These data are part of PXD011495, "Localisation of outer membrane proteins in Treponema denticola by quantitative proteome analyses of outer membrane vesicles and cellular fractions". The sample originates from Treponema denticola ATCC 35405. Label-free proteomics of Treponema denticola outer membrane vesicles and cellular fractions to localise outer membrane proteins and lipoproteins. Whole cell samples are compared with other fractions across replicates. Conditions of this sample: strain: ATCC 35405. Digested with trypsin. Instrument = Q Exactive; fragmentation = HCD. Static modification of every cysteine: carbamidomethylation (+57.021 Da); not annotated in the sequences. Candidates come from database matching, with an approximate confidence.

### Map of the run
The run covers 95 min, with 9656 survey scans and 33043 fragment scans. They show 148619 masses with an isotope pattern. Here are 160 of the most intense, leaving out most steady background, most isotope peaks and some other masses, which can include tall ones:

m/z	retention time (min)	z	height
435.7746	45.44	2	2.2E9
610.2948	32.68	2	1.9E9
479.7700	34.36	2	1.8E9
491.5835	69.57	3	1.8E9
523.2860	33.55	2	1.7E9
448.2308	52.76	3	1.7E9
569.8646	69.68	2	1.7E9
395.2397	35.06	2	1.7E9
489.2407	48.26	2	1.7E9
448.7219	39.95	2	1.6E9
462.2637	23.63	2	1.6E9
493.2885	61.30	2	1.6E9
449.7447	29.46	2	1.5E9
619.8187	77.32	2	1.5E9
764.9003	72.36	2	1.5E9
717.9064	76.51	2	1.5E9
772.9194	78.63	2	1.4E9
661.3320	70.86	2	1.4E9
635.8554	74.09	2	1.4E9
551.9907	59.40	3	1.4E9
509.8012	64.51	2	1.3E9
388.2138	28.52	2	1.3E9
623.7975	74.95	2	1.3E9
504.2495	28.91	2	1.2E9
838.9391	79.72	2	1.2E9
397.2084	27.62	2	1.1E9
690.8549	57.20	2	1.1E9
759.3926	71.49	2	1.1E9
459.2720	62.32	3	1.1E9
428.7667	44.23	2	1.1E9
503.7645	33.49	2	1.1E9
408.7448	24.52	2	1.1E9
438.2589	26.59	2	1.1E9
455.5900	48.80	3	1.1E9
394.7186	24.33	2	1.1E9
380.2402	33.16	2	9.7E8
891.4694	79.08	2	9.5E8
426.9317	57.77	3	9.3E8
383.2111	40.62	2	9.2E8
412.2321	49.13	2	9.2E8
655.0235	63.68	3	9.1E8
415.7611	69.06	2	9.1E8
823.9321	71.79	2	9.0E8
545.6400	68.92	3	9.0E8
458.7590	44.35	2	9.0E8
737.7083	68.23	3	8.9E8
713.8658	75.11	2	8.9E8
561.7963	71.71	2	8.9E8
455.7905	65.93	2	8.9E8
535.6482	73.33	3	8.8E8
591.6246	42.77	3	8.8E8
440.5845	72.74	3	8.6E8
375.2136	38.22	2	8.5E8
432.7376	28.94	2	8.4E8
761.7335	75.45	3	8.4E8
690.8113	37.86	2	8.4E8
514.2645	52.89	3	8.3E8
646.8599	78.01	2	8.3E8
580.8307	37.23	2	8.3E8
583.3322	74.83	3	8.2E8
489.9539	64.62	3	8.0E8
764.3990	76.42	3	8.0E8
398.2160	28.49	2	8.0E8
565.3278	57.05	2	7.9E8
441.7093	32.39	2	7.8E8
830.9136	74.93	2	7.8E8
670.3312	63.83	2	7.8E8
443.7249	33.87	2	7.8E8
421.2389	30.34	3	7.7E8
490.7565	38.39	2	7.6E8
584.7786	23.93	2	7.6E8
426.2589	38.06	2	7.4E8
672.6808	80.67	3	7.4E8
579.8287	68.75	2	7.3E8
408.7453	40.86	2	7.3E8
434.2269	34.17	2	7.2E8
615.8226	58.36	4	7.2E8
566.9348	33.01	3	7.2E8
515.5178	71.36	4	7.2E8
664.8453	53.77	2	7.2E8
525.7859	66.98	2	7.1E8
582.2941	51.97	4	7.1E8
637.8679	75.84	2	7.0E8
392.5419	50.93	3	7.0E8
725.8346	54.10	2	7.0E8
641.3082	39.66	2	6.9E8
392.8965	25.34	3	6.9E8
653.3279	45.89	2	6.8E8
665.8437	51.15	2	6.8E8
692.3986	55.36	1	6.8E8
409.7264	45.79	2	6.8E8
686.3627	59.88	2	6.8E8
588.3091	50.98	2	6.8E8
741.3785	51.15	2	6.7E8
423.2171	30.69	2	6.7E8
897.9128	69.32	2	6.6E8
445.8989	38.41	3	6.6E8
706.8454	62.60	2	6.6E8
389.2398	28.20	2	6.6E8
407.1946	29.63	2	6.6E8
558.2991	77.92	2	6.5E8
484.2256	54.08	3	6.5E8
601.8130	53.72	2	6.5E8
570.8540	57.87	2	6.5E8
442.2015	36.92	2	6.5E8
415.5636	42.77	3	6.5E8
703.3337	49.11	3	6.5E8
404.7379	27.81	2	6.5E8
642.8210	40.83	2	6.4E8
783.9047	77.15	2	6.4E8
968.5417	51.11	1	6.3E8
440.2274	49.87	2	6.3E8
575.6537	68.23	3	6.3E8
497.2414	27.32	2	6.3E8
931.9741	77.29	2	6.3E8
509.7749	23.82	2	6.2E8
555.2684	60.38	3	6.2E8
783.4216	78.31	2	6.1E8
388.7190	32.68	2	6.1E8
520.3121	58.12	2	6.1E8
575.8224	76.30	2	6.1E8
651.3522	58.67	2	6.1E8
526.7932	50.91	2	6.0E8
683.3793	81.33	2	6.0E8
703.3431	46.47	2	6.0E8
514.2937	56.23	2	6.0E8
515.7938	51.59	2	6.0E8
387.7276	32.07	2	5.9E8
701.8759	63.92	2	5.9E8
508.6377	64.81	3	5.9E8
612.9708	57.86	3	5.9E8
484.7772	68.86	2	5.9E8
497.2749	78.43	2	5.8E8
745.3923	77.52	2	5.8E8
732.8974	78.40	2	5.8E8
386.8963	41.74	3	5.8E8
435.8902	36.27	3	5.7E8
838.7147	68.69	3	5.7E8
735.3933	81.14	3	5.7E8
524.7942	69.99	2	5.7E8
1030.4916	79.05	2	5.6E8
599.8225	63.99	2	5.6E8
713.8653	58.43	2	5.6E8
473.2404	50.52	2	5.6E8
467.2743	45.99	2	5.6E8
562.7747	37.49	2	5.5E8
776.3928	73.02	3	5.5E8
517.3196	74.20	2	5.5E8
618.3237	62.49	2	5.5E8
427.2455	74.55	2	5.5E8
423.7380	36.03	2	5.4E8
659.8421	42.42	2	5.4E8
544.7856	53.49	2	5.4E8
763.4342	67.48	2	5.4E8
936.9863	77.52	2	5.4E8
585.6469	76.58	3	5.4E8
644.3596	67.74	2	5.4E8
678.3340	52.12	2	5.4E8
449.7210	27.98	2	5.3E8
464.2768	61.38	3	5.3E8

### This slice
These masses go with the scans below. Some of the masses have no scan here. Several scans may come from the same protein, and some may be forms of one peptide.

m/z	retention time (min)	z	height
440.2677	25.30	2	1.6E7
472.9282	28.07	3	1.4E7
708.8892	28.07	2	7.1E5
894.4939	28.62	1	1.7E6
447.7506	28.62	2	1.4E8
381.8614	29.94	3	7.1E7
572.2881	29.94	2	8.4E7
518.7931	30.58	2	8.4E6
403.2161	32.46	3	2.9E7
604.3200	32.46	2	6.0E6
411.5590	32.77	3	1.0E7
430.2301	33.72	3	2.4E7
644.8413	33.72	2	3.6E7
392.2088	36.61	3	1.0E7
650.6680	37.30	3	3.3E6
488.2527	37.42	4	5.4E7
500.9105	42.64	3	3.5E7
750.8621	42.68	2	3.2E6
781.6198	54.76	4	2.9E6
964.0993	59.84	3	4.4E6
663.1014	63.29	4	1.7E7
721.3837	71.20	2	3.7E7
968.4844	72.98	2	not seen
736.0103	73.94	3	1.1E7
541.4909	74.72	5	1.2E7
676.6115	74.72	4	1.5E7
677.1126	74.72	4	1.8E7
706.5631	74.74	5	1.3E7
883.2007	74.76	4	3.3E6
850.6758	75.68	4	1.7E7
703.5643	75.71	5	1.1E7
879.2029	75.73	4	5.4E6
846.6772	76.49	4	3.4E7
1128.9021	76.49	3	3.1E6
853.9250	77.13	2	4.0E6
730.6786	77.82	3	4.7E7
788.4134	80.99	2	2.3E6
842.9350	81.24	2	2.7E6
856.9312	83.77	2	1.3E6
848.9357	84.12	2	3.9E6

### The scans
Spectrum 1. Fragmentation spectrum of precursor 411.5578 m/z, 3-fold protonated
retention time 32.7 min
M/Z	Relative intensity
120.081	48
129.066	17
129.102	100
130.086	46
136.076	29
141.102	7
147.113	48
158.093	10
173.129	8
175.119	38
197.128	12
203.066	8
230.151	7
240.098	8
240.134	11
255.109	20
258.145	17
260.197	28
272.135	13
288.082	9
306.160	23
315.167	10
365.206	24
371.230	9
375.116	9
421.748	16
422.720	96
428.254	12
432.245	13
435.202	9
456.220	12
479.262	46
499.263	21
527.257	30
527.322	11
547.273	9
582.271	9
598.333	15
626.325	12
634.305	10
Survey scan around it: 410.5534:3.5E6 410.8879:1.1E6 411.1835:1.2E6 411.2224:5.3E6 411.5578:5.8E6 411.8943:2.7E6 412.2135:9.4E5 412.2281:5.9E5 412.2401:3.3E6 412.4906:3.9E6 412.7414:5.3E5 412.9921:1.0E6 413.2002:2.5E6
Peaks accounted for:
129.102 y(1)-H2O
147.113 y(1)
130.086 y(1)-NH3
260.197 y(2)
258.145 b(2)
432.245 y(4)
428.254 b(4)
240.134 b(2)-H2O
527.322 b(5)
634.305 y(6)
315.167 int. GVAS
288.082 int. DGD
371.230 b(3)
547.273 y(5)
375.116 int. SDGD
230.151 a(2)
Best match: KELGVASDGDLK at M+1
Match confidence: 99%

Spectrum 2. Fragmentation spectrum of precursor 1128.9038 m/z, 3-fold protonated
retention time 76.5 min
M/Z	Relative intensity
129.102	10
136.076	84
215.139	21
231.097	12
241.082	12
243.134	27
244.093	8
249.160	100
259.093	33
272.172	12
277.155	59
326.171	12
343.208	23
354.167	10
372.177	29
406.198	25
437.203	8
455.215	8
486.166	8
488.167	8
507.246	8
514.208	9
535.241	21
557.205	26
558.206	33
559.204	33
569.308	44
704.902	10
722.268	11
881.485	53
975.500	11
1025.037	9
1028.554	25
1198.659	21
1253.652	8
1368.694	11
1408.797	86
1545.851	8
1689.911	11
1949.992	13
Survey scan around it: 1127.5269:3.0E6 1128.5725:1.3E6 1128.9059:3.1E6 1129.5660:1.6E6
Peaks accounted for:
249.160 a(2)
1408.797 y(13)
136.076 Imm-Y
277.155 b(2)
881.485 y(8)
569.308 y(5)
259.093 int. EE
372.177 int. LEE
243.134 int. LE
1028.554 y(9)
406.198 b(3)
343.208 y(3)
215.139 int. LT
1198.659 y(11)
535.241 b(4)
1949.992 y(18)
272.172 y(2)
231.097 int. TE
241.082 int. EE-H2O
1368.694 y(25)++
975.500 y(18)++
1689.911 y(16)
704.902 y(13)++
354.167 int. LEE-H2O
1025.037 y(19)++
244.093 int. DQ
1253.652 y(23)++
1545.851 y(14)
507.246 a(4)
Best match: YLEELTEDQTLVMESGHPLGLFPSKPEAPR at M+1
Match confidence: 99%

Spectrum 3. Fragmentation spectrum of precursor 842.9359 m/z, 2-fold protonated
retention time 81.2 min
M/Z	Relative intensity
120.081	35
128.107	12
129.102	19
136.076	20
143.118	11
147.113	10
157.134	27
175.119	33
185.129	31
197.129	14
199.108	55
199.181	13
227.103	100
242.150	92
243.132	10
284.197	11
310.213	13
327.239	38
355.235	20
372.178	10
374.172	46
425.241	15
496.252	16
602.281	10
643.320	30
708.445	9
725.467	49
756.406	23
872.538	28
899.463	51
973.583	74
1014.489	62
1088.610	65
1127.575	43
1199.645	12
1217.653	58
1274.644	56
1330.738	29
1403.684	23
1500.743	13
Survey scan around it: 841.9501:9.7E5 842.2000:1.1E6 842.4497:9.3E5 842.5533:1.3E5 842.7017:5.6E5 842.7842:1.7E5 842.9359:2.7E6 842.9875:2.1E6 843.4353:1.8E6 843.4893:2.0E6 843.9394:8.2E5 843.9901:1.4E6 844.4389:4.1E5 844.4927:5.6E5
Peaks accounted for:
1014.489 y(8)
1274.644 y(10)
899.463 y(7)
374.172 int. PEF
1127.575 y(9)
120.081 Imm-F
175.119 y(1)
185.129 b(2)
643.320 y(5)
157.134 a(2)
756.406 y(6)
1403.684 y(11)
136.076 Imm-Y
496.252 y(4)
1500.743 y(12)
602.281 int. PEFLD
372.178 int. LDE(me)
Best match: LAPEFLDE(me)LFTYGR
Match confidence: 90%

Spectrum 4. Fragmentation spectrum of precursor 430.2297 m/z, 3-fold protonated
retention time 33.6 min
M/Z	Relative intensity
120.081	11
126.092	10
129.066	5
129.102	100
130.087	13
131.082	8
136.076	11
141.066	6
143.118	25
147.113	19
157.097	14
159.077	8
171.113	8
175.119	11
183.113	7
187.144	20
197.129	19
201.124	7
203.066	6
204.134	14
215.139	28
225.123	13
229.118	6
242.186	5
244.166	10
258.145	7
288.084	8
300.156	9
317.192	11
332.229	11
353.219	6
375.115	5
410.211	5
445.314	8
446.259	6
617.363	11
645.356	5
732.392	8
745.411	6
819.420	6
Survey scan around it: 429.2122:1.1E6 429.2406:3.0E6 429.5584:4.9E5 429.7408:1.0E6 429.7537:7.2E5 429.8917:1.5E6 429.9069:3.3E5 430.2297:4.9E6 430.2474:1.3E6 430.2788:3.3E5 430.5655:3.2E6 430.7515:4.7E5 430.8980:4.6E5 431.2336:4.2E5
Peaks accounted for:
129.102 y(1)-H2O
215.139 a(2)
147.113 y(1)
204.134 y(2)
225.123 b(2)-H2O
130.087 y(1)-NH3
332.229 y(3)
617.363 y(6)
300.156 b(3)
732.392 y(7)
445.314 y(4)
288.084 int. DGD
258.145 int. VAS
819.420 y(8)
410.211 y(8)++
375.115 int. SDGD
Best match: ELGVASDGDLKGK
Match confidence: 99%

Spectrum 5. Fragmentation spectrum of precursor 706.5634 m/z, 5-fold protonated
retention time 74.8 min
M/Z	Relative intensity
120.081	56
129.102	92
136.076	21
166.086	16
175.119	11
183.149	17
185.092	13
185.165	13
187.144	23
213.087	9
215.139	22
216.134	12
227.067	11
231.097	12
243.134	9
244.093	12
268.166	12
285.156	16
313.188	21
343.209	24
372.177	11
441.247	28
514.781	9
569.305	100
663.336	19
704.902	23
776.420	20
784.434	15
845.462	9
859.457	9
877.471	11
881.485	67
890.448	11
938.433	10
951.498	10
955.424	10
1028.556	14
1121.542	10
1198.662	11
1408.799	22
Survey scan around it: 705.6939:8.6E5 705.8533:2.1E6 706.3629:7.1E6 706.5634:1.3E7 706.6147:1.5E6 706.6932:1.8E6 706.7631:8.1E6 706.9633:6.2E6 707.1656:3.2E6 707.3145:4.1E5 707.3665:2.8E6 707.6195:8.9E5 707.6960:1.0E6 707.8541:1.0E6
Peaks accounted for:
569.305 y(5)
881.485 y(8)
120.081 Imm-F
441.247 y(8)++
343.209 y(3)
704.902 y(13)++
187.144 int. LT-CO
215.139 int. LT
1408.799 y(13)
136.076 Imm-Y
313.188 int. PSK
776.420 b(6)
663.336 b(5)
285.156 y(5)++
784.434 y(7)
1028.556 y(9)
185.092 int. PS
244.093 int. DQ
268.166 int. PLG
231.097 int. TE
216.134 int. SK
1198.662 y(11)
372.177 int. LEE
175.119 y(1)
877.471 b(7)
1121.542 b(9)
213.087 int. TE-H2O
859.457 b(7)-H2O
243.134 int. LE
845.462 y(16)++
514.781 y(9)++
Best match: KYLEELTEDQTLVM(ox)ESGHPLGLFPSKPEAPR at M+1
Match confidence: 90%

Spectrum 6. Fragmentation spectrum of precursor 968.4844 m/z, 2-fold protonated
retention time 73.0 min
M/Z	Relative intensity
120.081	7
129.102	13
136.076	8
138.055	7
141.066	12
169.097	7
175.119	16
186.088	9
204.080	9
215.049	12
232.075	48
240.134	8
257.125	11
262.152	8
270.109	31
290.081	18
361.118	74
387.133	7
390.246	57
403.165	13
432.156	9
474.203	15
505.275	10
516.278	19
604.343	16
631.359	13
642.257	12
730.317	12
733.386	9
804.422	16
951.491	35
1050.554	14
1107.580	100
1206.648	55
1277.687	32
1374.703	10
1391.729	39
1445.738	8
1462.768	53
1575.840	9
Peaks accounted for:
1107.580 y(10)
361.118 b(3)
390.246 y(3)
1206.648 y(11)
1462.768 y(14)
232.075 b(2)
1391.729 y(13)
951.491 y(8)
1277.687 y(12)
290.081 int. CE
804.422 y(7)
175.119 y(1)
604.343 y(5)
474.203 b(4)
1050.554 y(9)
403.165 int. CEI
642.257 b(6)-NH3
730.317 b(7)
257.125 int. ANA
1374.703 y(13)-NH3
505.275 y(4)
186.088 int. AN
204.080 a(2)
1575.840 y(15)
733.386 y(6)
1445.738 y(14)-NH3
262.152 y(2)
120.081 Imm-F
Best match: ACEIANAVGVFAEVDKSR
Match confidence: 99%

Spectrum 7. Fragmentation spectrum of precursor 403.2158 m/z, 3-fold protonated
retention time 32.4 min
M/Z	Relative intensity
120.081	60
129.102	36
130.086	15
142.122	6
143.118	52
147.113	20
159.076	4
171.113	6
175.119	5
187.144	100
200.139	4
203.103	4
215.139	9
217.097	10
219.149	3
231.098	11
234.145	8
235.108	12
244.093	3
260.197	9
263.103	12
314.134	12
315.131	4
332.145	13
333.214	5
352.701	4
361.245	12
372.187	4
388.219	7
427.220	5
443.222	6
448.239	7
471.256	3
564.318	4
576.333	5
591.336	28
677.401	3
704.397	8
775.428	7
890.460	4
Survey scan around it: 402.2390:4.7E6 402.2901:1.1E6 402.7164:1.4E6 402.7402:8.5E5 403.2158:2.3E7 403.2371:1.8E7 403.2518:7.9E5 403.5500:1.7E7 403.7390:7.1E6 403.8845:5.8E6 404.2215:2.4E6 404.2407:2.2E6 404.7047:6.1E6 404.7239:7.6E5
Peaks accounted for:
120.081 Imm-F
143.118 a(2)
129.102 y(1)-H2O
147.113 y(1)
130.086 y(1)-NH3
704.397 y(7)
234.145 y(2)
388.219 y(8)++
448.239 y(4)
775.428 y(8)
171.113 b(2)
576.333 y(5)
333.214 y(3)
352.701 y(7)++
890.460 y(9)
315.131 int. DAGA
372.187 b(8)-NH3++
244.093 int. DAG
Best match: AVFDAGAKDVSK
Match confidence: 99%

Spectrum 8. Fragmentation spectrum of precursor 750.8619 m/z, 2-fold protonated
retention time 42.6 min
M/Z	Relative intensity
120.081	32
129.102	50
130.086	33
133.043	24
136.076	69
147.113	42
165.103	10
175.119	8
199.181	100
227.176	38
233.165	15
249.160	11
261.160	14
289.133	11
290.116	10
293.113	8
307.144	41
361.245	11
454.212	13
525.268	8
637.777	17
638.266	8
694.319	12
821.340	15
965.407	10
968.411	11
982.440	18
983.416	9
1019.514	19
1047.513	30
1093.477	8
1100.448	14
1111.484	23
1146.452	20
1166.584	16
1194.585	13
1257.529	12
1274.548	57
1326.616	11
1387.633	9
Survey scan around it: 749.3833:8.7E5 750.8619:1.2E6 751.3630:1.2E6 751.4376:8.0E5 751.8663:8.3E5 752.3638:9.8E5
Peaks accounted for:
199.181 a(2)
136.076 Imm-Y
1274.548 y(9)
129.102 y(1)-H2O
147.113 y(1)
307.144 y(2)
227.176 b(2)
130.086 y(1)-NH3
120.081 Imm-F
1047.513 b(8)
133.043 Imm-C(cam)
1111.484 y(8)
1019.514 a(8)
982.440 y(7)
637.777 y(9)++
1166.584 a(9)
1194.585 b(9)
454.212 y(3)
694.319 y(10)++
1257.529 y(9)-NH3
289.133 y(2)-H2O
290.116 y(2)-NH3
965.407 y(7)-NH3
1387.633 y(10)
293.113 int. YE
1093.477 y(8)-H2O
Best match: LLYENREEFCK
Match confidence: 99%

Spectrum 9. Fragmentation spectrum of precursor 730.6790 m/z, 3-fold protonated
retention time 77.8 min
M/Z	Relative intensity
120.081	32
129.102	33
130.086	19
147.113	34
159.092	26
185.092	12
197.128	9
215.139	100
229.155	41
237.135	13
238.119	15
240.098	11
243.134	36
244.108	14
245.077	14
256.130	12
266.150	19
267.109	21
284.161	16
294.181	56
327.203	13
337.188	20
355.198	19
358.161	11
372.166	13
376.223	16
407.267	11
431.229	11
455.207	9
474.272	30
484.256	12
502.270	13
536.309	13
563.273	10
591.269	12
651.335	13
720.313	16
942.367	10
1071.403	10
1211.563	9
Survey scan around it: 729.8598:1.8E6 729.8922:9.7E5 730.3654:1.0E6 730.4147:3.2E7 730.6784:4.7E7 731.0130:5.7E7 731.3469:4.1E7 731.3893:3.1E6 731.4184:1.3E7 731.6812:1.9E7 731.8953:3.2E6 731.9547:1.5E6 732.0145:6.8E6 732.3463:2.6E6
Peaks accounted for:
215.139 a(2)
294.181 y(2)
243.134 b(2)
147.113 y(1)
129.102 y(1)-H2O
120.081 Imm-F
159.092 Imm-W
267.109 int. HE
130.086 y(1)-NH3
245.077 int. DE
244.108 int. GW
372.166 int. QGW
651.335 y(5)
536.309 y(4)
237.135 int. VH
358.161 int. LDE
407.267 y(3)
1211.563 y(10)
Best match: LEQGWVHEMSDNLDEIFK
Match confidence: 90%

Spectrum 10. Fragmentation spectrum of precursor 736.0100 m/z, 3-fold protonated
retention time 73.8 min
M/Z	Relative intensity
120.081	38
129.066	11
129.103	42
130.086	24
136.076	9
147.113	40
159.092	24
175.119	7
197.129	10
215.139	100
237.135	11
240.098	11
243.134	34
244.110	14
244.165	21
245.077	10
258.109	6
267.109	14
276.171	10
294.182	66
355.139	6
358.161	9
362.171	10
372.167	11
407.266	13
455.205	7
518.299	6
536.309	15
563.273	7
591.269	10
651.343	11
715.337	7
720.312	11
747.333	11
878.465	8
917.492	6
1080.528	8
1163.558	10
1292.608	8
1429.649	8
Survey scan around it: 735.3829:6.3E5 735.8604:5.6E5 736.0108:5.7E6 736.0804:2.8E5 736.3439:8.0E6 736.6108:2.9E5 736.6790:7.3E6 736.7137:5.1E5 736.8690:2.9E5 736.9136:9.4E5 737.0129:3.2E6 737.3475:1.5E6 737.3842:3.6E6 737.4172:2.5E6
Compared with scan 9, the neutral mass is about 15.99 Da heavier. The peaks in common include that scan's b(2), y(1), y(2), y(3), y(4) and y(5).
Peaks accounted for:
215.139 a(2)
294.182 y(2)
129.103 y(1)-H2O
147.113 y(1)
120.081 Imm-F
243.134 b(2)
159.092 Imm-W
130.086 y(1)-NH3
536.309 y(4)
267.109 int. HE
244.110 int. GW
407.266 y(3)
651.343 y(5)
237.135 int. VH
747.333 y(12)++
372.167 int. QGW
240.098 int. EQ-H2O
276.171 y(2)-H2O
1163.558 y(10)-CH4SO
245.077 int. DE
358.161 int. LDE
878.465 y(7)
1080.528 y(9)
1292.608 y(11)-CH4SO
715.337 y(12)-CH4SO++
258.109 int. EQ
518.299 y(4)-H2O
Best match: LEQGWVHEM(ox)SDNLDEIFK
Match confidence: 99%

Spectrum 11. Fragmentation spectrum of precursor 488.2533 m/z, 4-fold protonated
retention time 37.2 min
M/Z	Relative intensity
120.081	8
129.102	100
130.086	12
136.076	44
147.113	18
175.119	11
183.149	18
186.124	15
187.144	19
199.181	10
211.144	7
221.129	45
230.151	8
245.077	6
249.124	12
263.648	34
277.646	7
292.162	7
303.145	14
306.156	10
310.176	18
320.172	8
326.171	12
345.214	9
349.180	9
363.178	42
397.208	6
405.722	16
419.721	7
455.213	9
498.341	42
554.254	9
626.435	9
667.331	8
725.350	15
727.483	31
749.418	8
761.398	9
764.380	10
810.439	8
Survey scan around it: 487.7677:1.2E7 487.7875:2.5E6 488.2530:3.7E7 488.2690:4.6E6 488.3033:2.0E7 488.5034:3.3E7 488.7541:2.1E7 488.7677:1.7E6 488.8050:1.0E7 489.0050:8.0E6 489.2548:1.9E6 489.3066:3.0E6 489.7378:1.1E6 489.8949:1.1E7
Peaks accounted for:
129.102 y(1)-H2O
136.076 Imm-Y
363.178 b(6)++
147.113 y(1)
310.176 y(2)
725.350 b(6)
303.145 b(2)-NH3
130.086 y(1)-NH3
326.171 int. PID
764.380 y(6)
306.156 b(5)++
455.213 int. PIDE
320.172 b(2)
667.331 y(5)
419.721 b(7)++
277.646 b(4)++
Best match: YRPHGNIYGKPIDEYK
Match confidence: 99%

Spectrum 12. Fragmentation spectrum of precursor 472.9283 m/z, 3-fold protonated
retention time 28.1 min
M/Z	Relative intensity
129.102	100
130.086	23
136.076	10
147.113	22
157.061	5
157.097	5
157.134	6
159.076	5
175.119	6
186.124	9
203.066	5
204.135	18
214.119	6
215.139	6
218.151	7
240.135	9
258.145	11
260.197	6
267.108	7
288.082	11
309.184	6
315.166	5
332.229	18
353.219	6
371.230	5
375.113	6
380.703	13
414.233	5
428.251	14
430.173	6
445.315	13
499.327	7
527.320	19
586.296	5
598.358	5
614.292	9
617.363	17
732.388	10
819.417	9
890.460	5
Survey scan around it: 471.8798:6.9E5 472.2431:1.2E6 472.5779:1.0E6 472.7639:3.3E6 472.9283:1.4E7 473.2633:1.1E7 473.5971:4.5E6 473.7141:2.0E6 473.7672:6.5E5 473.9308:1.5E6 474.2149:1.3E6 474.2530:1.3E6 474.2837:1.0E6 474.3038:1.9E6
Relative to scan 4, the neutral mass is about 128.10 Da heavier. Recurring here: scan 4's y(1), y(2), y(3), y(4), y(6), y(7) and y(8). Shifted by that mass: that scan's b(3) to 428.251 (b(4) here).
Peaks accounted for:
129.102 y(1)-H2O
130.086 y(1)-NH3
147.113 y(1)
527.320 b(5)
332.229 y(3)
204.135 y(2)
617.363 y(6)
428.251 b(4)
445.315 y(4)
258.145 b(2)
288.082 int. DGD
732.388 y(7)
819.417 y(8)
186.124 y(2)-H2O
240.135 b(2)-H2O
499.327 a(5)
353.219 b(3)-H2O
375.113 int. SDGD
309.184 y(6)++
371.230 b(3)
598.358 b(6)
315.166 int. GVAS
414.233 int. GDLK
890.460 y(9)
203.066 int. SD
159.076 int. AS
157.097 int. GV
Best match: KELGVASDGDLKGK
Match confidence: 99%

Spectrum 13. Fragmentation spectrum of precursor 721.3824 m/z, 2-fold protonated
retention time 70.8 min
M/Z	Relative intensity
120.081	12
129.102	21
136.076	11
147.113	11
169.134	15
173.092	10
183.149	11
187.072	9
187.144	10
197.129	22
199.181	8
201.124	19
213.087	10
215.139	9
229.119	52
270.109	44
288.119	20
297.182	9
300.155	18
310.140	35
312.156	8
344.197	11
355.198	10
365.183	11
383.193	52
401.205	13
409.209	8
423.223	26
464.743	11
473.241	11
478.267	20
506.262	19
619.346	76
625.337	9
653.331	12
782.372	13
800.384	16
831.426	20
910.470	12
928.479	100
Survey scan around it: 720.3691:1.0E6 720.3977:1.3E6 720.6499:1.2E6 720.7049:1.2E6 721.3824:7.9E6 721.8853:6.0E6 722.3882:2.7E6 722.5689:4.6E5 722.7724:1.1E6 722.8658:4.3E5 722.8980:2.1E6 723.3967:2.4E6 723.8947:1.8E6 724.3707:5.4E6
Peaks accounted for:
928.479 y(8)
619.346 y(5)
229.119 b(2)
383.193 b(4)-H2O
270.109 int. DAT-H2O
310.140 int. PPD
423.223 y(3)
197.129 int. PV
129.102 y(1)-H2O
831.426 y(7)
288.119 int. DAT
506.262 int. PPDPV
201.124 a(2)
300.155 b(3)
169.134 int. PV-CO
401.205 b(4)
653.331 int. PPDPVF
120.081 Imm-F
910.470 y(8)-H2O
147.113 y(1)
473.241 int. PVFE
344.197 int. PVF
464.743 y(8)++
213.087 int. PD
187.144 int. TL-CO
173.092 int. AT
215.139 int. TL
187.072 int. DA
409.209 int. PDPV
312.156 int. DPV
Best match: LDATLPPDPVFEK
Match confidence: 99%

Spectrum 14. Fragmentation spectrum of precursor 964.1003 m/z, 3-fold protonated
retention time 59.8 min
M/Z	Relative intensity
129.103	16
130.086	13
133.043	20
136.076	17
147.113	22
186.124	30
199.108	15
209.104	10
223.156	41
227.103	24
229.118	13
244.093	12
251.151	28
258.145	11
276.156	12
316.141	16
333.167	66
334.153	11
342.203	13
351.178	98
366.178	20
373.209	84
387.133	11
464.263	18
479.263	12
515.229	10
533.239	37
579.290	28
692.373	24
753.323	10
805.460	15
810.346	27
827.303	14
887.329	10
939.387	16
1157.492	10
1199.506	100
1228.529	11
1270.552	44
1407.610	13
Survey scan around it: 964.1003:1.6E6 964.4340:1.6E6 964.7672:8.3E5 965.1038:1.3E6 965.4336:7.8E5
Peaks accounted for:
1199.506 y(10)
351.178 b(3)
373.209 y(3)
333.167 b(3)-H2O
1270.552 y(11)
223.156 int. HI-CO
533.239 y(4)
186.124 a(2)
251.151 int. HI
579.290 b(5)
810.346 y(7)
692.373 b(6)
227.103 int. PE
147.113 y(1)
366.178 int. HID
133.043 Imm-C(cam)
464.263 b(4)
136.076 Imm-Y
129.103 y(1)-H2O
939.387 y(8)
199.108 int. PE-CO
805.460 b(7)
1407.610 y(12)
229.118 int. ID
130.086 y(1)-NH3
342.203 int. IDL
244.093 int. DQ
276.156 y(2)
479.263 int. HIDL
334.153 b(3)-NH3
258.145 y(2)-H2O
387.133 int. CPE
209.104 int. HA
515.229 y(4)-H2O
753.323 y(6)
Best match: NVHIDLLSDQTSCHAPYEGGYCPEK
Match confidence: 99%

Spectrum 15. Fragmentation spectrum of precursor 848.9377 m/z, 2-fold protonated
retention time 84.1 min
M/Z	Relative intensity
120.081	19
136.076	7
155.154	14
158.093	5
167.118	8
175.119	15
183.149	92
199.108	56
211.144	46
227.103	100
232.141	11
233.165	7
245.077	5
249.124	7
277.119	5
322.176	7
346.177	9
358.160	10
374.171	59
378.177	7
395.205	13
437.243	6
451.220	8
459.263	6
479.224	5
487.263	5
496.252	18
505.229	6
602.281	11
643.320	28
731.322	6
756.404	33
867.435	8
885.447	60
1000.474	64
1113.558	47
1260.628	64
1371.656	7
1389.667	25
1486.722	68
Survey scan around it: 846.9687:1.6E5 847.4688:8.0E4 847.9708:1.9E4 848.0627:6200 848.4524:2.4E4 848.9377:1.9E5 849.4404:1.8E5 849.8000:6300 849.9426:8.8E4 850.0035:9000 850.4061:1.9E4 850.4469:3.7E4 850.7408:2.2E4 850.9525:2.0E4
Compared with scan 3, the neutral mass is about 12.00 Da heavier. Shared peaks include scan 3's y(1), y(4), y(5) and y(6).
Peaks accounted for:
227.103 int. PE
183.149 a(2)
1486.722 y(12)
1000.474 y(8)
1260.628 y(10)
885.447 y(7)
374.171 int. PEF
199.108 int. PE-CO
1113.558 y(9)
211.144 b(2)
756.404 y(6)
643.320 y(5)
1389.667 y(11)
120.081 Imm-F
496.252 y(4)
175.119 y(1)
395.205 y(3)
232.141 y(2)
602.281 int. PEFLD
358.160 int. LDE
867.435 y(7)-H2O
1371.656 y(11)-H2O
249.124 int. FT
136.076 Imm-Y
378.177 y(3)-NH3
505.229 int. EFLD
731.322 int. PEFLDE
437.243 b(4)
158.093 y(1)-NH3
245.077 int. DE
277.119 int. EF
479.224 y(4)-NH3
Best match: (+26)-LAPEFLDELFTYGR
Match confidence: 85%

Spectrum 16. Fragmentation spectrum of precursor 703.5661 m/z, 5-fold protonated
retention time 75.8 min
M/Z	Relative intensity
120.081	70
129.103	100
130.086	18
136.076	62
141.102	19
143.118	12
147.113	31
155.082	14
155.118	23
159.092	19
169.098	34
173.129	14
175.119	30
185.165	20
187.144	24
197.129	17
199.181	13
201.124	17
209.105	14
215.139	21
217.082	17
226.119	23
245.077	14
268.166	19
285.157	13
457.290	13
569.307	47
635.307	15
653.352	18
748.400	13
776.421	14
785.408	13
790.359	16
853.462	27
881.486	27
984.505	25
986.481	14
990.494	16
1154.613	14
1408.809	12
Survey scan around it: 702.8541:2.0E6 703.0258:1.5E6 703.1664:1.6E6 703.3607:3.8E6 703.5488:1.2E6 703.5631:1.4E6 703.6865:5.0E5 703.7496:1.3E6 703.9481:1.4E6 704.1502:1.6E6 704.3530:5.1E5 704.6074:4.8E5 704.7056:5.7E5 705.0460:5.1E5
Peaks accounted for:
120.081 Imm-F
136.076 Imm-Y
569.307 y(5)
175.119 y(1)
881.486 y(8)
268.166 int. PLG
776.421 b(6)
285.157 y(5)++
1408.809 y(13)
Best match: KYLEELTEDQTLVMESGHPLGLFPSKPEAPR at M+2
Match confidence: 60%

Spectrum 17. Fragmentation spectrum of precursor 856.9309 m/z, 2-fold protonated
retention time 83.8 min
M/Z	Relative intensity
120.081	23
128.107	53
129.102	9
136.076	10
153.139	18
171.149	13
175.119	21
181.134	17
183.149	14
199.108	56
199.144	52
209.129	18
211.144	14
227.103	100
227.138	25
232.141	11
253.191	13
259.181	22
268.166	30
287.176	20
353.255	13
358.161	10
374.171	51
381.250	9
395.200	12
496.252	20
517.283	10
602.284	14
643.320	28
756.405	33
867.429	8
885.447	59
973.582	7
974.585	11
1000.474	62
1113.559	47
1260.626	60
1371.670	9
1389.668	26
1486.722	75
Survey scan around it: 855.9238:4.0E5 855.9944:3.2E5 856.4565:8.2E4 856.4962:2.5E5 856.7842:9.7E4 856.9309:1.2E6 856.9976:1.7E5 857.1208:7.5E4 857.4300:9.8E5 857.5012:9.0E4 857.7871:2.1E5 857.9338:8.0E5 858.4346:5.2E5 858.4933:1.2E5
Relative to scan 15, the neutral mass is about 15.99 Da heavier. The peaks in common include that scan's y(5), y(6), y(7), y(8), y(9), y(10), y(11) and y(12). Shifted by that mass: that scan's b(2) to 227.138.
Peaks accounted for:
227.103 int. PE
1486.722 y(12)
1000.474 y(8)
1260.626 y(10)
885.447 y(7)
199.108 int. PE-CO
128.107 a(1)
199.144 a(2)
374.171 int. PEF
1113.559 y(9)
756.405 y(6)
643.320 y(5)
1389.668 y(11)
227.138 b(2)
120.081 Imm-F
175.119 y(1)
496.252 y(4)
209.129 b(2)-H2O
602.284 int. PEFLD
395.200 y(3)
232.141 y(2)
136.076 Imm-Y
358.161 int. LDE
1371.670 y(11)-H2O
867.429 y(7)-H2O
Best match: (ac)-LAPEFLDELFTYGR
Match confidence: 80%

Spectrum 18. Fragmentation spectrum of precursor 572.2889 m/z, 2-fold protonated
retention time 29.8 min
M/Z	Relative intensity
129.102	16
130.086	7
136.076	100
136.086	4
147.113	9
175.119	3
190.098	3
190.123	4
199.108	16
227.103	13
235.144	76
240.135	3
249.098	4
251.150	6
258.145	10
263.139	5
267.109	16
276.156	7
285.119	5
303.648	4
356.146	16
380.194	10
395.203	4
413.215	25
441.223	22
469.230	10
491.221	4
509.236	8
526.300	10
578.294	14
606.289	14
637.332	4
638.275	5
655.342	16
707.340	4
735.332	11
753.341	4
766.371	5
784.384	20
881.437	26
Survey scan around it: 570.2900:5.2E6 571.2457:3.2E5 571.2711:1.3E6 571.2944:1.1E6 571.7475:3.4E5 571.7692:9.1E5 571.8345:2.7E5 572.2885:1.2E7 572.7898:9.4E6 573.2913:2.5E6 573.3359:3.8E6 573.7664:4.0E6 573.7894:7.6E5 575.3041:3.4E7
Peaks accounted for:
136.076 Imm-Y
235.144 a(2)
881.437 y(7)
413.215 y(3)
441.223 y(7)++
784.384 y(6)
267.109 int. HE
356.146 int. PEE
199.108 int. PE-CO
655.342 y(5)
129.102 y(1)-H2O
606.289 int. PEELH
227.103 int. PE
735.332 int. PEELHE
258.145 y(2)-H2O
380.194 int. ELH
469.230 int. PEEL
526.300 y(4)
147.113 y(1)
509.236 int. EELH
276.156 y(2)
130.086 y(1)-NH3
251.150 int. LH
263.139 b(2)
766.371 y(6)-H2O
637.332 y(5)-H2O
395.203 y(3)-H2O
249.098 int. HE-H2O
Best match: YVPEELHEK
Match confidence: 99%

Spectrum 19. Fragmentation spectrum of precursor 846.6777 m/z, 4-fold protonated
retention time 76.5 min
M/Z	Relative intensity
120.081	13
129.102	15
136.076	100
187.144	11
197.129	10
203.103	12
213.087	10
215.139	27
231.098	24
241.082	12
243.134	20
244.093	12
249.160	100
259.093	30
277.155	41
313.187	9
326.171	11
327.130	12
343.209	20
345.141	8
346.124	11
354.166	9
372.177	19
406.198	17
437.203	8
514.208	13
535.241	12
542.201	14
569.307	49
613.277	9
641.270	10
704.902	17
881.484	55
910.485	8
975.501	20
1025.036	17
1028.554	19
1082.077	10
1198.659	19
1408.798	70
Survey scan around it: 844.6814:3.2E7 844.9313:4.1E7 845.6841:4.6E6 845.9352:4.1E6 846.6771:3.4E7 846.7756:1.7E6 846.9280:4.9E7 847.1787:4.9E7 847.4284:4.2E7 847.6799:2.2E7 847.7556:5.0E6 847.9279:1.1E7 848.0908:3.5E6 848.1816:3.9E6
Peaks accounted for:
136.076 Imm-Y
249.160 a(2)
1408.798 y(13)
881.484 y(8)
569.307 y(5)
277.155 b(2)
259.093 int. EE
215.139 int. LT
231.098 int. TE
343.209 y(3)
243.134 int. LE
975.501 y(18)++
372.177 int. LEE
1028.554 y(9)
1198.659 y(11)
1025.036 y(19)++
704.902 y(13)++
406.198 b(3)
120.081 Imm-F
244.093 int. DQ
241.082 int. EE-H2O
203.103 int. TE-CO
327.130 int. DQT-H2O
535.241 b(4)
187.144 int. LT-CO
346.124 int. TED
213.087 int. TE-H2O
197.129 int. LT-H2O
313.187 int. PSK
354.166 int. LEE-H2O
345.141 int. DQT
Best match: YLEELTEDQTLVMESGHPLGLFPSKPEAPR
Match confidence: 90%

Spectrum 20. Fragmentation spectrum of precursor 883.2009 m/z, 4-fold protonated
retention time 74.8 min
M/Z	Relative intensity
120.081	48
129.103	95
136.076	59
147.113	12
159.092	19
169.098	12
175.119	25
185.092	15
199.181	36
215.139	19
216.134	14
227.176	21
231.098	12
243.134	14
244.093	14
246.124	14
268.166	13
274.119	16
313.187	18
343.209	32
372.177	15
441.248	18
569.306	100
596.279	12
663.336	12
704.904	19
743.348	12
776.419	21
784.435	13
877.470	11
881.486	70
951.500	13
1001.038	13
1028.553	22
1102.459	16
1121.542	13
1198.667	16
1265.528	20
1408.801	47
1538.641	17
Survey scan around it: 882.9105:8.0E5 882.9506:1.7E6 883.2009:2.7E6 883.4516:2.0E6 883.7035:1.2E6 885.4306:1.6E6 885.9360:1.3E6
Peaks accounted for:
569.306 y(5)
881.486 y(8)
136.076 Imm-Y
120.081 Imm-F
1408.801 y(13)
343.209 y(3)
175.119 y(1)
1028.553 y(9)
776.419 b(6)
215.139 int. LT
704.904 y(13)++
313.187 int. PSK
441.248 y(8)++
1198.667 y(11)
372.177 int. LEE
185.092 int. PS
243.134 int. LE
244.093 int. DQ
216.134 int. SK
268.166 int. PLG
1121.542 b(9)
784.435 y(7)
663.336 b(5)
169.098 int. AP
231.098 int. TE
877.470 b(7)
Best match: KYLEELTEDQTLVM(ox)ESGHPLGLFPSKPEAPR at M+2
Match confidence: 85%

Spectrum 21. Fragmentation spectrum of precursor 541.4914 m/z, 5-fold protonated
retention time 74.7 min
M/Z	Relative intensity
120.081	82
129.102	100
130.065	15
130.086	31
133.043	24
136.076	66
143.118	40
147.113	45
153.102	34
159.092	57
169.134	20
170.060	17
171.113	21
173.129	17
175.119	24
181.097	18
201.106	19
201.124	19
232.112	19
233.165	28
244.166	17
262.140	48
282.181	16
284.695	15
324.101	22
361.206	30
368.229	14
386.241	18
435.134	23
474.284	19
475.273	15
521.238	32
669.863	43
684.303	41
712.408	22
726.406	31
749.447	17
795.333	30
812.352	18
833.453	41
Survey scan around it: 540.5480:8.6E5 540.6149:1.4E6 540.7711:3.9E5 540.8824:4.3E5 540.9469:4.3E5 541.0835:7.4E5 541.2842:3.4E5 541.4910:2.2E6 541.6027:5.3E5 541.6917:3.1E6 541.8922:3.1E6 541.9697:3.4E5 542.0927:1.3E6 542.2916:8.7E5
Peaks accounted for:
129.102 b(2)++
136.076 Imm-Y
262.140 y(2)
147.113 y(1)
669.863 b(12)++
833.453 b(15)++
684.303 y(5)
521.238 y(4)
726.406 b(13)++
130.086 y(1)-NH3
361.206 y(3)
795.333 y(6)-NH3
133.043 Imm-C(cam)
324.101 int. YC
201.124 int. IS
386.241 b(3)
173.129 int. IS-CO
368.229 b(3)-H2O
Best match: KKEPISIAYHGNIVDLLQYCVDK
Match confidence: 99%

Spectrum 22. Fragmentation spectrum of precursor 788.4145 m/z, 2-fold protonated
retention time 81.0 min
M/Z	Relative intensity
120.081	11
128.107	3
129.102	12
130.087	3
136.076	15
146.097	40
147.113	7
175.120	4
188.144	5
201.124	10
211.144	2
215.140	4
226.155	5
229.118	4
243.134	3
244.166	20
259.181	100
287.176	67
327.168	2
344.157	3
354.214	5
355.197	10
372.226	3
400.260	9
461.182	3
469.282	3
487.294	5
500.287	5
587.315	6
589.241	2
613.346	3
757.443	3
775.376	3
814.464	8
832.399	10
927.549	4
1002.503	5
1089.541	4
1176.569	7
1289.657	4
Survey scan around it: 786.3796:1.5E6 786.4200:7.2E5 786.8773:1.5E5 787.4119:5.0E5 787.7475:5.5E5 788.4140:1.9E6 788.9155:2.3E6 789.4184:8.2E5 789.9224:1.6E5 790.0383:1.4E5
Peaks accounted for:
259.181 a(2)
287.176 b(2)
244.166 y(2)
129.102 y(1)-H2O
120.081 Imm-F
355.197 y(3)-NH3
832.399 y(9)
201.124 int. IS
400.260 b(3)
147.113 y(1)
1176.569 y(13)
587.315 y(6)
354.214 y(3)-H2O
226.155 y(2)-H2O
500.287 y(5)
1002.503 y(11)
487.294 b(4)
1289.657 y(14)
1089.541 y(12)
775.376 y(8)
469.282 b(4)-H2O
130.087 y(1)-NH3
372.226 y(3)
344.157 int. SGAQ
Best match: (+26)-LFISSGLGGMSGAQPK
Match confidence: 85%

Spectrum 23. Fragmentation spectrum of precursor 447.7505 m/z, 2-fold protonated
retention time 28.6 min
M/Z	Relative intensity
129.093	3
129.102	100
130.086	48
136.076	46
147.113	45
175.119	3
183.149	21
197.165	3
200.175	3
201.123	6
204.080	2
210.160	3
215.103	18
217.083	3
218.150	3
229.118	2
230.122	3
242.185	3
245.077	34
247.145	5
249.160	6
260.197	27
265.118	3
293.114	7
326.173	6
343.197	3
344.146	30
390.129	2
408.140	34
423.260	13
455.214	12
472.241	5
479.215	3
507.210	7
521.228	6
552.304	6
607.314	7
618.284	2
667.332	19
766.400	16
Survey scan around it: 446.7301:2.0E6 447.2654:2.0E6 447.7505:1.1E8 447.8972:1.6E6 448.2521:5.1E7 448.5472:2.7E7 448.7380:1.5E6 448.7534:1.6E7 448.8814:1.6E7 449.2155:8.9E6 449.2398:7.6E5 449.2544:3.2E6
Peaks accounted for:
129.102 y(1)-H2O
130.086 y(1)-NH3
136.076 Imm-Y
147.113 y(1)
245.077 int. DE
408.140 int. DEY
344.146 int. VDE
260.197 y(2)
667.332 y(5)
215.103 int. VD
766.400 y(6)
423.260 y(3)
455.214 b(4)-NH3
293.114 int. EY
507.210 int. VDEY
326.173 b(3)-NH3
552.304 y(4)
521.228 int. DEYL
472.241 b(4)
210.160 b(2)-H2O
265.118 int. EY-CO
343.197 b(3)
200.175 a(2)
242.185 y(2)-H2O
217.083 int. DE-CO
390.129 int. DEY-H2O
618.284 b(5)-NH3
Best match: KVDEYLK
Match confidence: 99%

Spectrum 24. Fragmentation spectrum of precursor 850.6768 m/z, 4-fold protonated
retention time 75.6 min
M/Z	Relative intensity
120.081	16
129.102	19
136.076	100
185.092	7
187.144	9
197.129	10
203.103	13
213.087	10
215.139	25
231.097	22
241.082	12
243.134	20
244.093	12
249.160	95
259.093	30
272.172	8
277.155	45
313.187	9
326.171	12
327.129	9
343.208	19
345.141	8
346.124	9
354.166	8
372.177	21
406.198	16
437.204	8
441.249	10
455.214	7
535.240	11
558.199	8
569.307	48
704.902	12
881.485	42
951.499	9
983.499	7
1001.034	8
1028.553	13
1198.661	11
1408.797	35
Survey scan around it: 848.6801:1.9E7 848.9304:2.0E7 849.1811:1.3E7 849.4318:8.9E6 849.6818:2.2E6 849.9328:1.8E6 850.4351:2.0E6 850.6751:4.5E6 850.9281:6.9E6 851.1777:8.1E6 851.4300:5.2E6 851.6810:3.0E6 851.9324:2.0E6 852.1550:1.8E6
Against scan 19, this peptide measures about 16.00 Da heavier. Shared peaks include scan 19's b(4), y(3), y(5), y(8), y(9), y(11), y(13) and y(13)++. Shifted by that mass, divided by the ion's charge: scan 19's y(18)++ to 983.499.
Peaks accounted for:
136.076 Imm-Y
249.160 a(2)
569.307 y(5)
277.155 b(2)
881.485 y(8)
1408.797 y(13)
259.093 int. EE
215.139 int. LT
231.097 int. TE
372.177 int. LEE
243.134 int. LE
343.208 y(3)
406.198 b(3)
120.081 Imm-F
1028.553 y(9)
203.103 int. TE-CO
241.082 int. EE-H2O
704.902 y(13)++
244.093 int. DQ
535.240 b(4)
1198.661 y(11)
441.249 y(8)++
197.129 int. LT-H2O
213.087 int. TE-H2O
187.144 int. LT-CO
327.129 int. DQT-H2O
346.124 int. TED
313.187 int. PSK
951.499 y(18)-CH4SO++
272.172 y(2)
354.166 int. LEE-H2O
345.141 int. DQT
983.499 y(18)++
185.092 int. PS
Best match: YLEELTEDQTLVM(ox)ESGHPLGLFPSKPEAPR
Match confidence: 90%

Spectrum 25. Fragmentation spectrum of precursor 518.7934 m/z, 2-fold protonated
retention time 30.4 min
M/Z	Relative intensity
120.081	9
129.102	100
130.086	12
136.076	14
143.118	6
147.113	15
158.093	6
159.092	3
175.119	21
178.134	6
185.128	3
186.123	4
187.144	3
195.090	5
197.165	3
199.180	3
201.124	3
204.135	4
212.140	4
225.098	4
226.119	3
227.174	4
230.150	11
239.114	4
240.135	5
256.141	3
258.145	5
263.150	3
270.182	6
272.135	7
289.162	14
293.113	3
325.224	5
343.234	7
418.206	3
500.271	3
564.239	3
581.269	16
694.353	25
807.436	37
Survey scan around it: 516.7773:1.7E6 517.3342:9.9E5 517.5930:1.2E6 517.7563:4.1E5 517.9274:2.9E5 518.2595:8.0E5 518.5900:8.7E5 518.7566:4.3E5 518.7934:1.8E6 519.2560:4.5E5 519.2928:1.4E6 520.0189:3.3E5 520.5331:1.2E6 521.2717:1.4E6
Peaks accounted for:
807.436 y(6)
694.353 y(5)
175.119 y(1)
581.269 y(4)
289.162 y(2)
136.076 Imm-Y
230.150 b(2)
272.135 y(2)-NH3
343.234 b(3)
158.093 y(1)-NH3
325.224 b(3)-H2O
212.140 b(2)-H2O
227.174 int. LL
564.239 y(4)-NH3
293.113 int. YE
199.180 int. LL-CO
418.206 y(3)
Best match: TKLLYENR
Match confidence: 99%

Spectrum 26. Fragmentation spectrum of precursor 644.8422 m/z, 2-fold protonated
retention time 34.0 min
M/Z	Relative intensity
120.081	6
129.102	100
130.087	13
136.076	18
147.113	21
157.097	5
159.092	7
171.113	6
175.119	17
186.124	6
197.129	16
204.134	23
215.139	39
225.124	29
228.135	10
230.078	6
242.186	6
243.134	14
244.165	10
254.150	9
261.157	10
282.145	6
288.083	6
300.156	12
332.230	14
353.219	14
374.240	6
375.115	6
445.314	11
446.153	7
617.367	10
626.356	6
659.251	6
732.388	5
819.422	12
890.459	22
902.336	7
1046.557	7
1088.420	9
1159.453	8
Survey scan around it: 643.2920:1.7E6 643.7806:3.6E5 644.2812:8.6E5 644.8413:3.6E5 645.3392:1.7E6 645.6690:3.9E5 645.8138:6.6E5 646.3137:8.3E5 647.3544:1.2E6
Same neutral mass as scan 4, in a different charge state and at about the same time. Recurring here: that scan's b(3), y(1), y(2), y(3), y(4), y(6), y(7) and y(8).
Peaks accounted for:
129.102 y(1)-H2O
215.139 a(2)
225.124 b(2)-H2O
204.134 y(2)
890.459 y(9)
147.113 y(1)
243.134 b(2)
332.230 y(3)
130.087 y(1)-NH3
300.156 b(3)
819.422 y(8)
445.314 y(4)
228.135 int. GVA
617.367 y(6)
1046.557 y(11)
288.083 int. DGD
242.186 int. LK
171.113 int. LG
186.124 y(2)-H2O
375.115 int. SDGD
282.145 b(3)-H2O
157.097 int. GV
732.388 y(7)
Best match: ELGVASDGDLKGK
Match confidence: 99%

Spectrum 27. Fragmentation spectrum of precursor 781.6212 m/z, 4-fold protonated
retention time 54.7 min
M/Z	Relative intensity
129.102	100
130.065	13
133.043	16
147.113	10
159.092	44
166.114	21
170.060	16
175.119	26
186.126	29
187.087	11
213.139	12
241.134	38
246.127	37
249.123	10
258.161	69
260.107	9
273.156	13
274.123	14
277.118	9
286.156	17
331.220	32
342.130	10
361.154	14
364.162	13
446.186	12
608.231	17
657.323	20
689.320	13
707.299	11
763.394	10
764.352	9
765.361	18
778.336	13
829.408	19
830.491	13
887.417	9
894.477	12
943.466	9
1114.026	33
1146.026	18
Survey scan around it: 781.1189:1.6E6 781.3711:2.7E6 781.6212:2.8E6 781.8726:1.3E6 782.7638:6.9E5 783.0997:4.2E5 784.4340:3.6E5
Peaks accounted for:
258.161 a(2)
159.092 Imm-W
1114.026 y(20)-CH4SO++
331.220 y(2)
175.119 y(1)
166.114 y(2)++
657.323 y(12)-CH4SO++
1146.026 y(20)++
286.156 b(2)
133.043 Imm-C(cam)
361.154 int. CLS
273.156 int. SGK
689.320 y(12)++
446.186 b(3)
342.130 int. PED
764.352 y(20)+++
Best match: WVCLSGKPEDLDKTDAAAM(ox)SCINPDRR at M+2
Match confidence: 60%

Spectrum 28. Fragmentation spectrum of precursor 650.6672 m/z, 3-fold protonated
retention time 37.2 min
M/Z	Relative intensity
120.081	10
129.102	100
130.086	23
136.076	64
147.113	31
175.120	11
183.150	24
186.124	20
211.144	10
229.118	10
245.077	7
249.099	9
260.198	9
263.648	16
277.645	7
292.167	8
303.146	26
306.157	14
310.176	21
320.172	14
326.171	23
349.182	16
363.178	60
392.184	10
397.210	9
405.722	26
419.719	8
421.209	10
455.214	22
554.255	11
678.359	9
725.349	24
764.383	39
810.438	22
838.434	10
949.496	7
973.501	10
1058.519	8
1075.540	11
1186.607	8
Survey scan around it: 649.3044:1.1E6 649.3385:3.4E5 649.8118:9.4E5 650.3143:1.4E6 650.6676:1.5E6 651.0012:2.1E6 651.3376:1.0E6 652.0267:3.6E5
The same neutral mass as scan 11, in a different charge state and at about the same time. The peaks in common include scan 11's b(4)++, b(5)++, b(6), b(6)++, b(7)++, y(1), y(2) and y(6).
Peaks accounted for:
129.102 y(1)-H2O
136.076 Imm-Y
363.178 b(6)++
764.383 y(6)
147.113 y(1)
303.146 b(2)-NH3
725.349 b(6)
183.150 int. PI-CO
130.086 y(1)-NH3
326.171 int. PID
455.214 int. PIDE
810.438 a(7)
310.176 y(2)
186.124 int. GK
306.157 b(5)++
320.172 b(2)
211.144 int. PI
229.118 int. ID
838.434 b(7)
421.209 y(3)-H2O
1186.607 b(10)
292.167 y(2)-H2O
1058.519 b(9)
419.719 b(7)++
277.645 b(4)++
245.077 int. DE
949.496 y(8)
Best match: YRPHGNIYGKPIDEYK
Match confidence: 99%

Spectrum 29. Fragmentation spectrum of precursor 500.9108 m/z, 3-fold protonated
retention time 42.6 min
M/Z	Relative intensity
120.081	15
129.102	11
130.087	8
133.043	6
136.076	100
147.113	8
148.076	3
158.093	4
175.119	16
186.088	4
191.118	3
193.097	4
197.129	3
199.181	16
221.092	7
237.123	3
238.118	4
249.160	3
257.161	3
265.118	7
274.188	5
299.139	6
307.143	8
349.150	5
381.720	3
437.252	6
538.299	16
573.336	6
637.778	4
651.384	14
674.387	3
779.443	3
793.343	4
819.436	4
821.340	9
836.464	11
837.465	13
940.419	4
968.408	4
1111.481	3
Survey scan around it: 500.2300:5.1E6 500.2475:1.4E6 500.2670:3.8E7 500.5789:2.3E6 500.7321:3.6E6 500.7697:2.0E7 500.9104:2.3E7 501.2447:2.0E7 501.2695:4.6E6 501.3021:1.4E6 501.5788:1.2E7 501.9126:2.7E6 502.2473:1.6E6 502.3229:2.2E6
The same neutral mass as scan 8, in a different charge state and at about the same time. Recurring here: scan 8's y(1), y(2), y(8) and y(9)++.
Peaks accounted for:
136.076 Imm-Y
199.181 a(2)
120.081 Imm-F
129.102 y(1)-H2O
307.143 y(2)
130.087 y(1)-NH3
147.113 y(1)
133.043 Imm-C(cam)
637.778 y(9)++
1111.481 y(8)
Best match: LLYENREEFCK
Match confidence: 90%
Apparently also in the isolation window: YGQLTYVR [z=2] - y(1) 175.119, b(2) 221.092, y(2) 274.188, b(3) 349.150, y(3) 437.252, y(4) 538.299, y(5) 651.384, y(6) 779.443, y(7) 836.464

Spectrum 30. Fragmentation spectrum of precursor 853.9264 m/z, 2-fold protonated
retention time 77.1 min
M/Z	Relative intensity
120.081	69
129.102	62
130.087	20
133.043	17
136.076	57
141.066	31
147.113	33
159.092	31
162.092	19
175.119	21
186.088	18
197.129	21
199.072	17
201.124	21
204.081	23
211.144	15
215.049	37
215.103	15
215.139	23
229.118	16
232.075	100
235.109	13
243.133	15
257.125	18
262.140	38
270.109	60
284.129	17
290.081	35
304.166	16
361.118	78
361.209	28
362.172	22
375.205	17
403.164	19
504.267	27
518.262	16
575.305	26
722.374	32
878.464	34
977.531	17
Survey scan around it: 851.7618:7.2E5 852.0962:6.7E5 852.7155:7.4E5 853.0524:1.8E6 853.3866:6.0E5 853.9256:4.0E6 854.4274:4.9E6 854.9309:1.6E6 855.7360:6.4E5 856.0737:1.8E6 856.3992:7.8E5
Against scan 6, this peptide measures about 229.12 Da lighter. The peaks in common include scan 6's b(2) and b(3). Shifted by that mass: that scan's y(6) to 504.267 (y(4) here), y(7) to 575.305 (y(5) here), y(8) to 722.374 (y(6) here), y(10) to 878.464 (y(8) here), y(11) to 977.531 (y(9) here).
Peaks accounted for:
232.075 b(2)
361.118 b(3)
120.081 Imm-F
129.102 y(1)-H2O
262.140 y(2)
290.081 int. CE
878.464 y(8)
147.113 y(1)
722.374 y(6)
361.209 y(3)
504.267 y(4)
575.305 y(5)
204.081 a(2)
215.139 int. EI-CO
362.172 int. FAE(me)
130.087 y(1)-NH3
403.164 int. CEI
257.125 int. ANA
186.088 int. AN
133.043 Imm-C(cam)
375.205 int. GVFA
977.531 y(9)
304.166 int. GVF
215.103 int. AE(me)
243.133 int. EI
Best match: ACEIANAVGVFAE(me)VDK
Match confidence: 90%

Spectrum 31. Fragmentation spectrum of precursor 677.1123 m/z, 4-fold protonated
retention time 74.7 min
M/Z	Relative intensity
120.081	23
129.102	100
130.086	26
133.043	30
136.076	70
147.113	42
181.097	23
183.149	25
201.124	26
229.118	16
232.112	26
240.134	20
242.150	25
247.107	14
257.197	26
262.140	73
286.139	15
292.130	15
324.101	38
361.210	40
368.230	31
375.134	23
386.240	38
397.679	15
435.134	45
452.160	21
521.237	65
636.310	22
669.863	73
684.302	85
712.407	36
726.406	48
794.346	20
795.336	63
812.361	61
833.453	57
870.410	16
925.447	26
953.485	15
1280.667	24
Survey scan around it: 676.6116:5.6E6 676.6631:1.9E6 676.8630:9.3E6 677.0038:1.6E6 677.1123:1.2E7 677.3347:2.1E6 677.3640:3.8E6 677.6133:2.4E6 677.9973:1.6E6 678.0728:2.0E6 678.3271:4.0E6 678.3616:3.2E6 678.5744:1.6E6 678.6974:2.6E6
Peaks accounted for:
129.102 b(2)++
684.302 y(5)
669.863 b(12)++
262.140 y(2)
136.076 Imm-Y
521.237 y(4)
795.336 y(6)-NH3
812.361 y(6)
833.453 b(15)++
726.406 b(13)++
147.113 y(1)
361.210 y(3)
324.101 int. YC
386.240 b(3)
368.230 b(3)-H2O
133.043 Imm-C(cam)
257.197 b(2)
130.086 y(1)-NH3
201.124 int. IS
925.447 y(7)
242.150 b(4)++
375.134 int. CVD
452.160 int. QYC
794.346 y(6)-H2O
229.118 int. DL
292.130 int. QY
397.679 y(6)-H2O++
Best match: KKEPISIAYHGNIVDLLQYCVDK at M+2
Match confidence: 99%

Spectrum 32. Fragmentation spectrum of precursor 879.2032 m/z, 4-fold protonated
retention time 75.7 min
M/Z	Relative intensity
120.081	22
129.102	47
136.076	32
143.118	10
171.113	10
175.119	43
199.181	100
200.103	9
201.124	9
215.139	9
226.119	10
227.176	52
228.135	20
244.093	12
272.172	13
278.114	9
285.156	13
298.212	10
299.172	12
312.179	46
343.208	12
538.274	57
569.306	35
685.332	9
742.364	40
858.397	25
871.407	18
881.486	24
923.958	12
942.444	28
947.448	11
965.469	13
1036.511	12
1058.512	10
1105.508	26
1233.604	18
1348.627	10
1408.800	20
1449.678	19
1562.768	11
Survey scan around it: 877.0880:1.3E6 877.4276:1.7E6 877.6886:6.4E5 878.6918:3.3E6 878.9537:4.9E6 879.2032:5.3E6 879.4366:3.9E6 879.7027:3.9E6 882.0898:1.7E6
Peaks accounted for:
175.119 y(1)
569.306 y(5)
136.076 Imm-Y
881.486 y(8)
120.081 Imm-F
1408.800 y(13)
1233.604 b(22)-H2O++
285.156 y(5)++
272.172 y(2)
343.208 y(3)
1036.511 y(28)+++
Best match: KYLEELTEDQTLVMESGHPLGLFPSKPEAPR at M+2
Match confidence: 90%

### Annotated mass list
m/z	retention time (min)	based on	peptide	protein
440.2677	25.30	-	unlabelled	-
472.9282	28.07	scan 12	KELGVASDGDLKGK	hutU
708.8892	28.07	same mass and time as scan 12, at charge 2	KELGVASDGDLKGK	hutU
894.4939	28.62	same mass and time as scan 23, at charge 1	KVDEYLK	hutU
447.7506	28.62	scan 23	KVDEYLK	hutU
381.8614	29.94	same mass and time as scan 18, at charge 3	YVPEELHEK	hutU
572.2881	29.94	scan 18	YVPEELHEK	hutU
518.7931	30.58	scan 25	TKLLYENR	hutU
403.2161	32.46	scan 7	AVFDAGAKDVSK	hutU
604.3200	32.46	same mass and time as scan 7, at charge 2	AVFDAGAKDVSK	hutU
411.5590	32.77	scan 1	KELGVASDGDLK at M+1	hutU
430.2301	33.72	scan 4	ELGVASDGDLKGK	hutU
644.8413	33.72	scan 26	ELGVASDGDLKGK	hutU
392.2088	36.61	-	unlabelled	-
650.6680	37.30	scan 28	YRPHGNIYGKPIDEYK	hutU
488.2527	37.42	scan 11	YRPHGNIYGKPIDEYK	hutU
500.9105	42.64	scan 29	LLYENREEFCK	hutU
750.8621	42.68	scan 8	LLYENREEFCK	hutU
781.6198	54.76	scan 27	WVCLSGKPEDLDKTDAAAM(ox)SCINPDRR at M+2 (uncertain)	hutU, if the peptide is right
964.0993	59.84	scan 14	NVHIDLLSDQTSCHAPYEGGYCPEK	hutU
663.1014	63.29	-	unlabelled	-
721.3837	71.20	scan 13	LDATLPPDPVFEK	hutU
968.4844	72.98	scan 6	ACEIANAVGVFAEVDKSR	hutU
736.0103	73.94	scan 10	LEQGWVHEM(ox)SDNLDEIFK	hutU
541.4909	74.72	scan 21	KKEPISIAYHGNIVDLLQYCVDK	hutU
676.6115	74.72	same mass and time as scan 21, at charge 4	KKEPISIAYHGNIVDLLQYCVDK	hutU
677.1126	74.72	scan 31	KKEPISIAYHGNIVDLLQYCVDK at M+2	hutU
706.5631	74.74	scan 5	KYLEELTEDQTLVM(ox)ESGHPLGLFPSKPEAPR at M+1	hutU
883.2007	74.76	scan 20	KYLEELTEDQTLVM(ox)ESGHPLGLFPSKPEAPR at M+2	hutU
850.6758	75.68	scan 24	YLEELTEDQTLVM(ox)ESGHPLGLFPSKPEAPR	hutU
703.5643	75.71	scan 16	KYLEELTEDQTLVMESGHPLGLFPSKPEAPR at M+2 (uncertain)	hutU, if the peptide is right
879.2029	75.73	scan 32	KYLEELTEDQTLVMESGHPLGLFPSKPEAPR at M+2	hutU
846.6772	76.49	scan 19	YLEELTEDQTLVMESGHPLGLFPSKPEAPR	hutU
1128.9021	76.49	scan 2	YLEELTEDQTLVMESGHPLGLFPSKPEAPR at M+1	hutU
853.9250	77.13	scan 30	ACEIANAVGVFAE(me)VDK	hutU
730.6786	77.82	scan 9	LEQGWVHEMSDNLDEIFK	hutU
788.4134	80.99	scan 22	(+26)-LFISSGLGGMSGAQPK	hutU
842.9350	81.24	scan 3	LAPEFLDE(me)LFTYGR	hutU
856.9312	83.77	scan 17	(ac)-LAPEFLDELFTYGR (uncertain)	hutU, if the peptide is right
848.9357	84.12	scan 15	(+26)-LAPEFLDELFTYGR	hutU

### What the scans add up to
- Scans 1, 2, 3, 4, 5, 6, 7, 8, 9, 10, 11, 12, 13, 14, 15, 18, 19, 20, 21, 22, 23, 24, 25, 26, 28, 29, 30, 31 and 32: 19 peptides of Urocanate hydratase (hutU, Q73JG9). These scans cover residues 15-27, 54-76, 82-97, 146-176, 235-282, 287-359, 366-378 and 411-422 of its 674 residues. Scans 16, 17 and 27 may belong here too.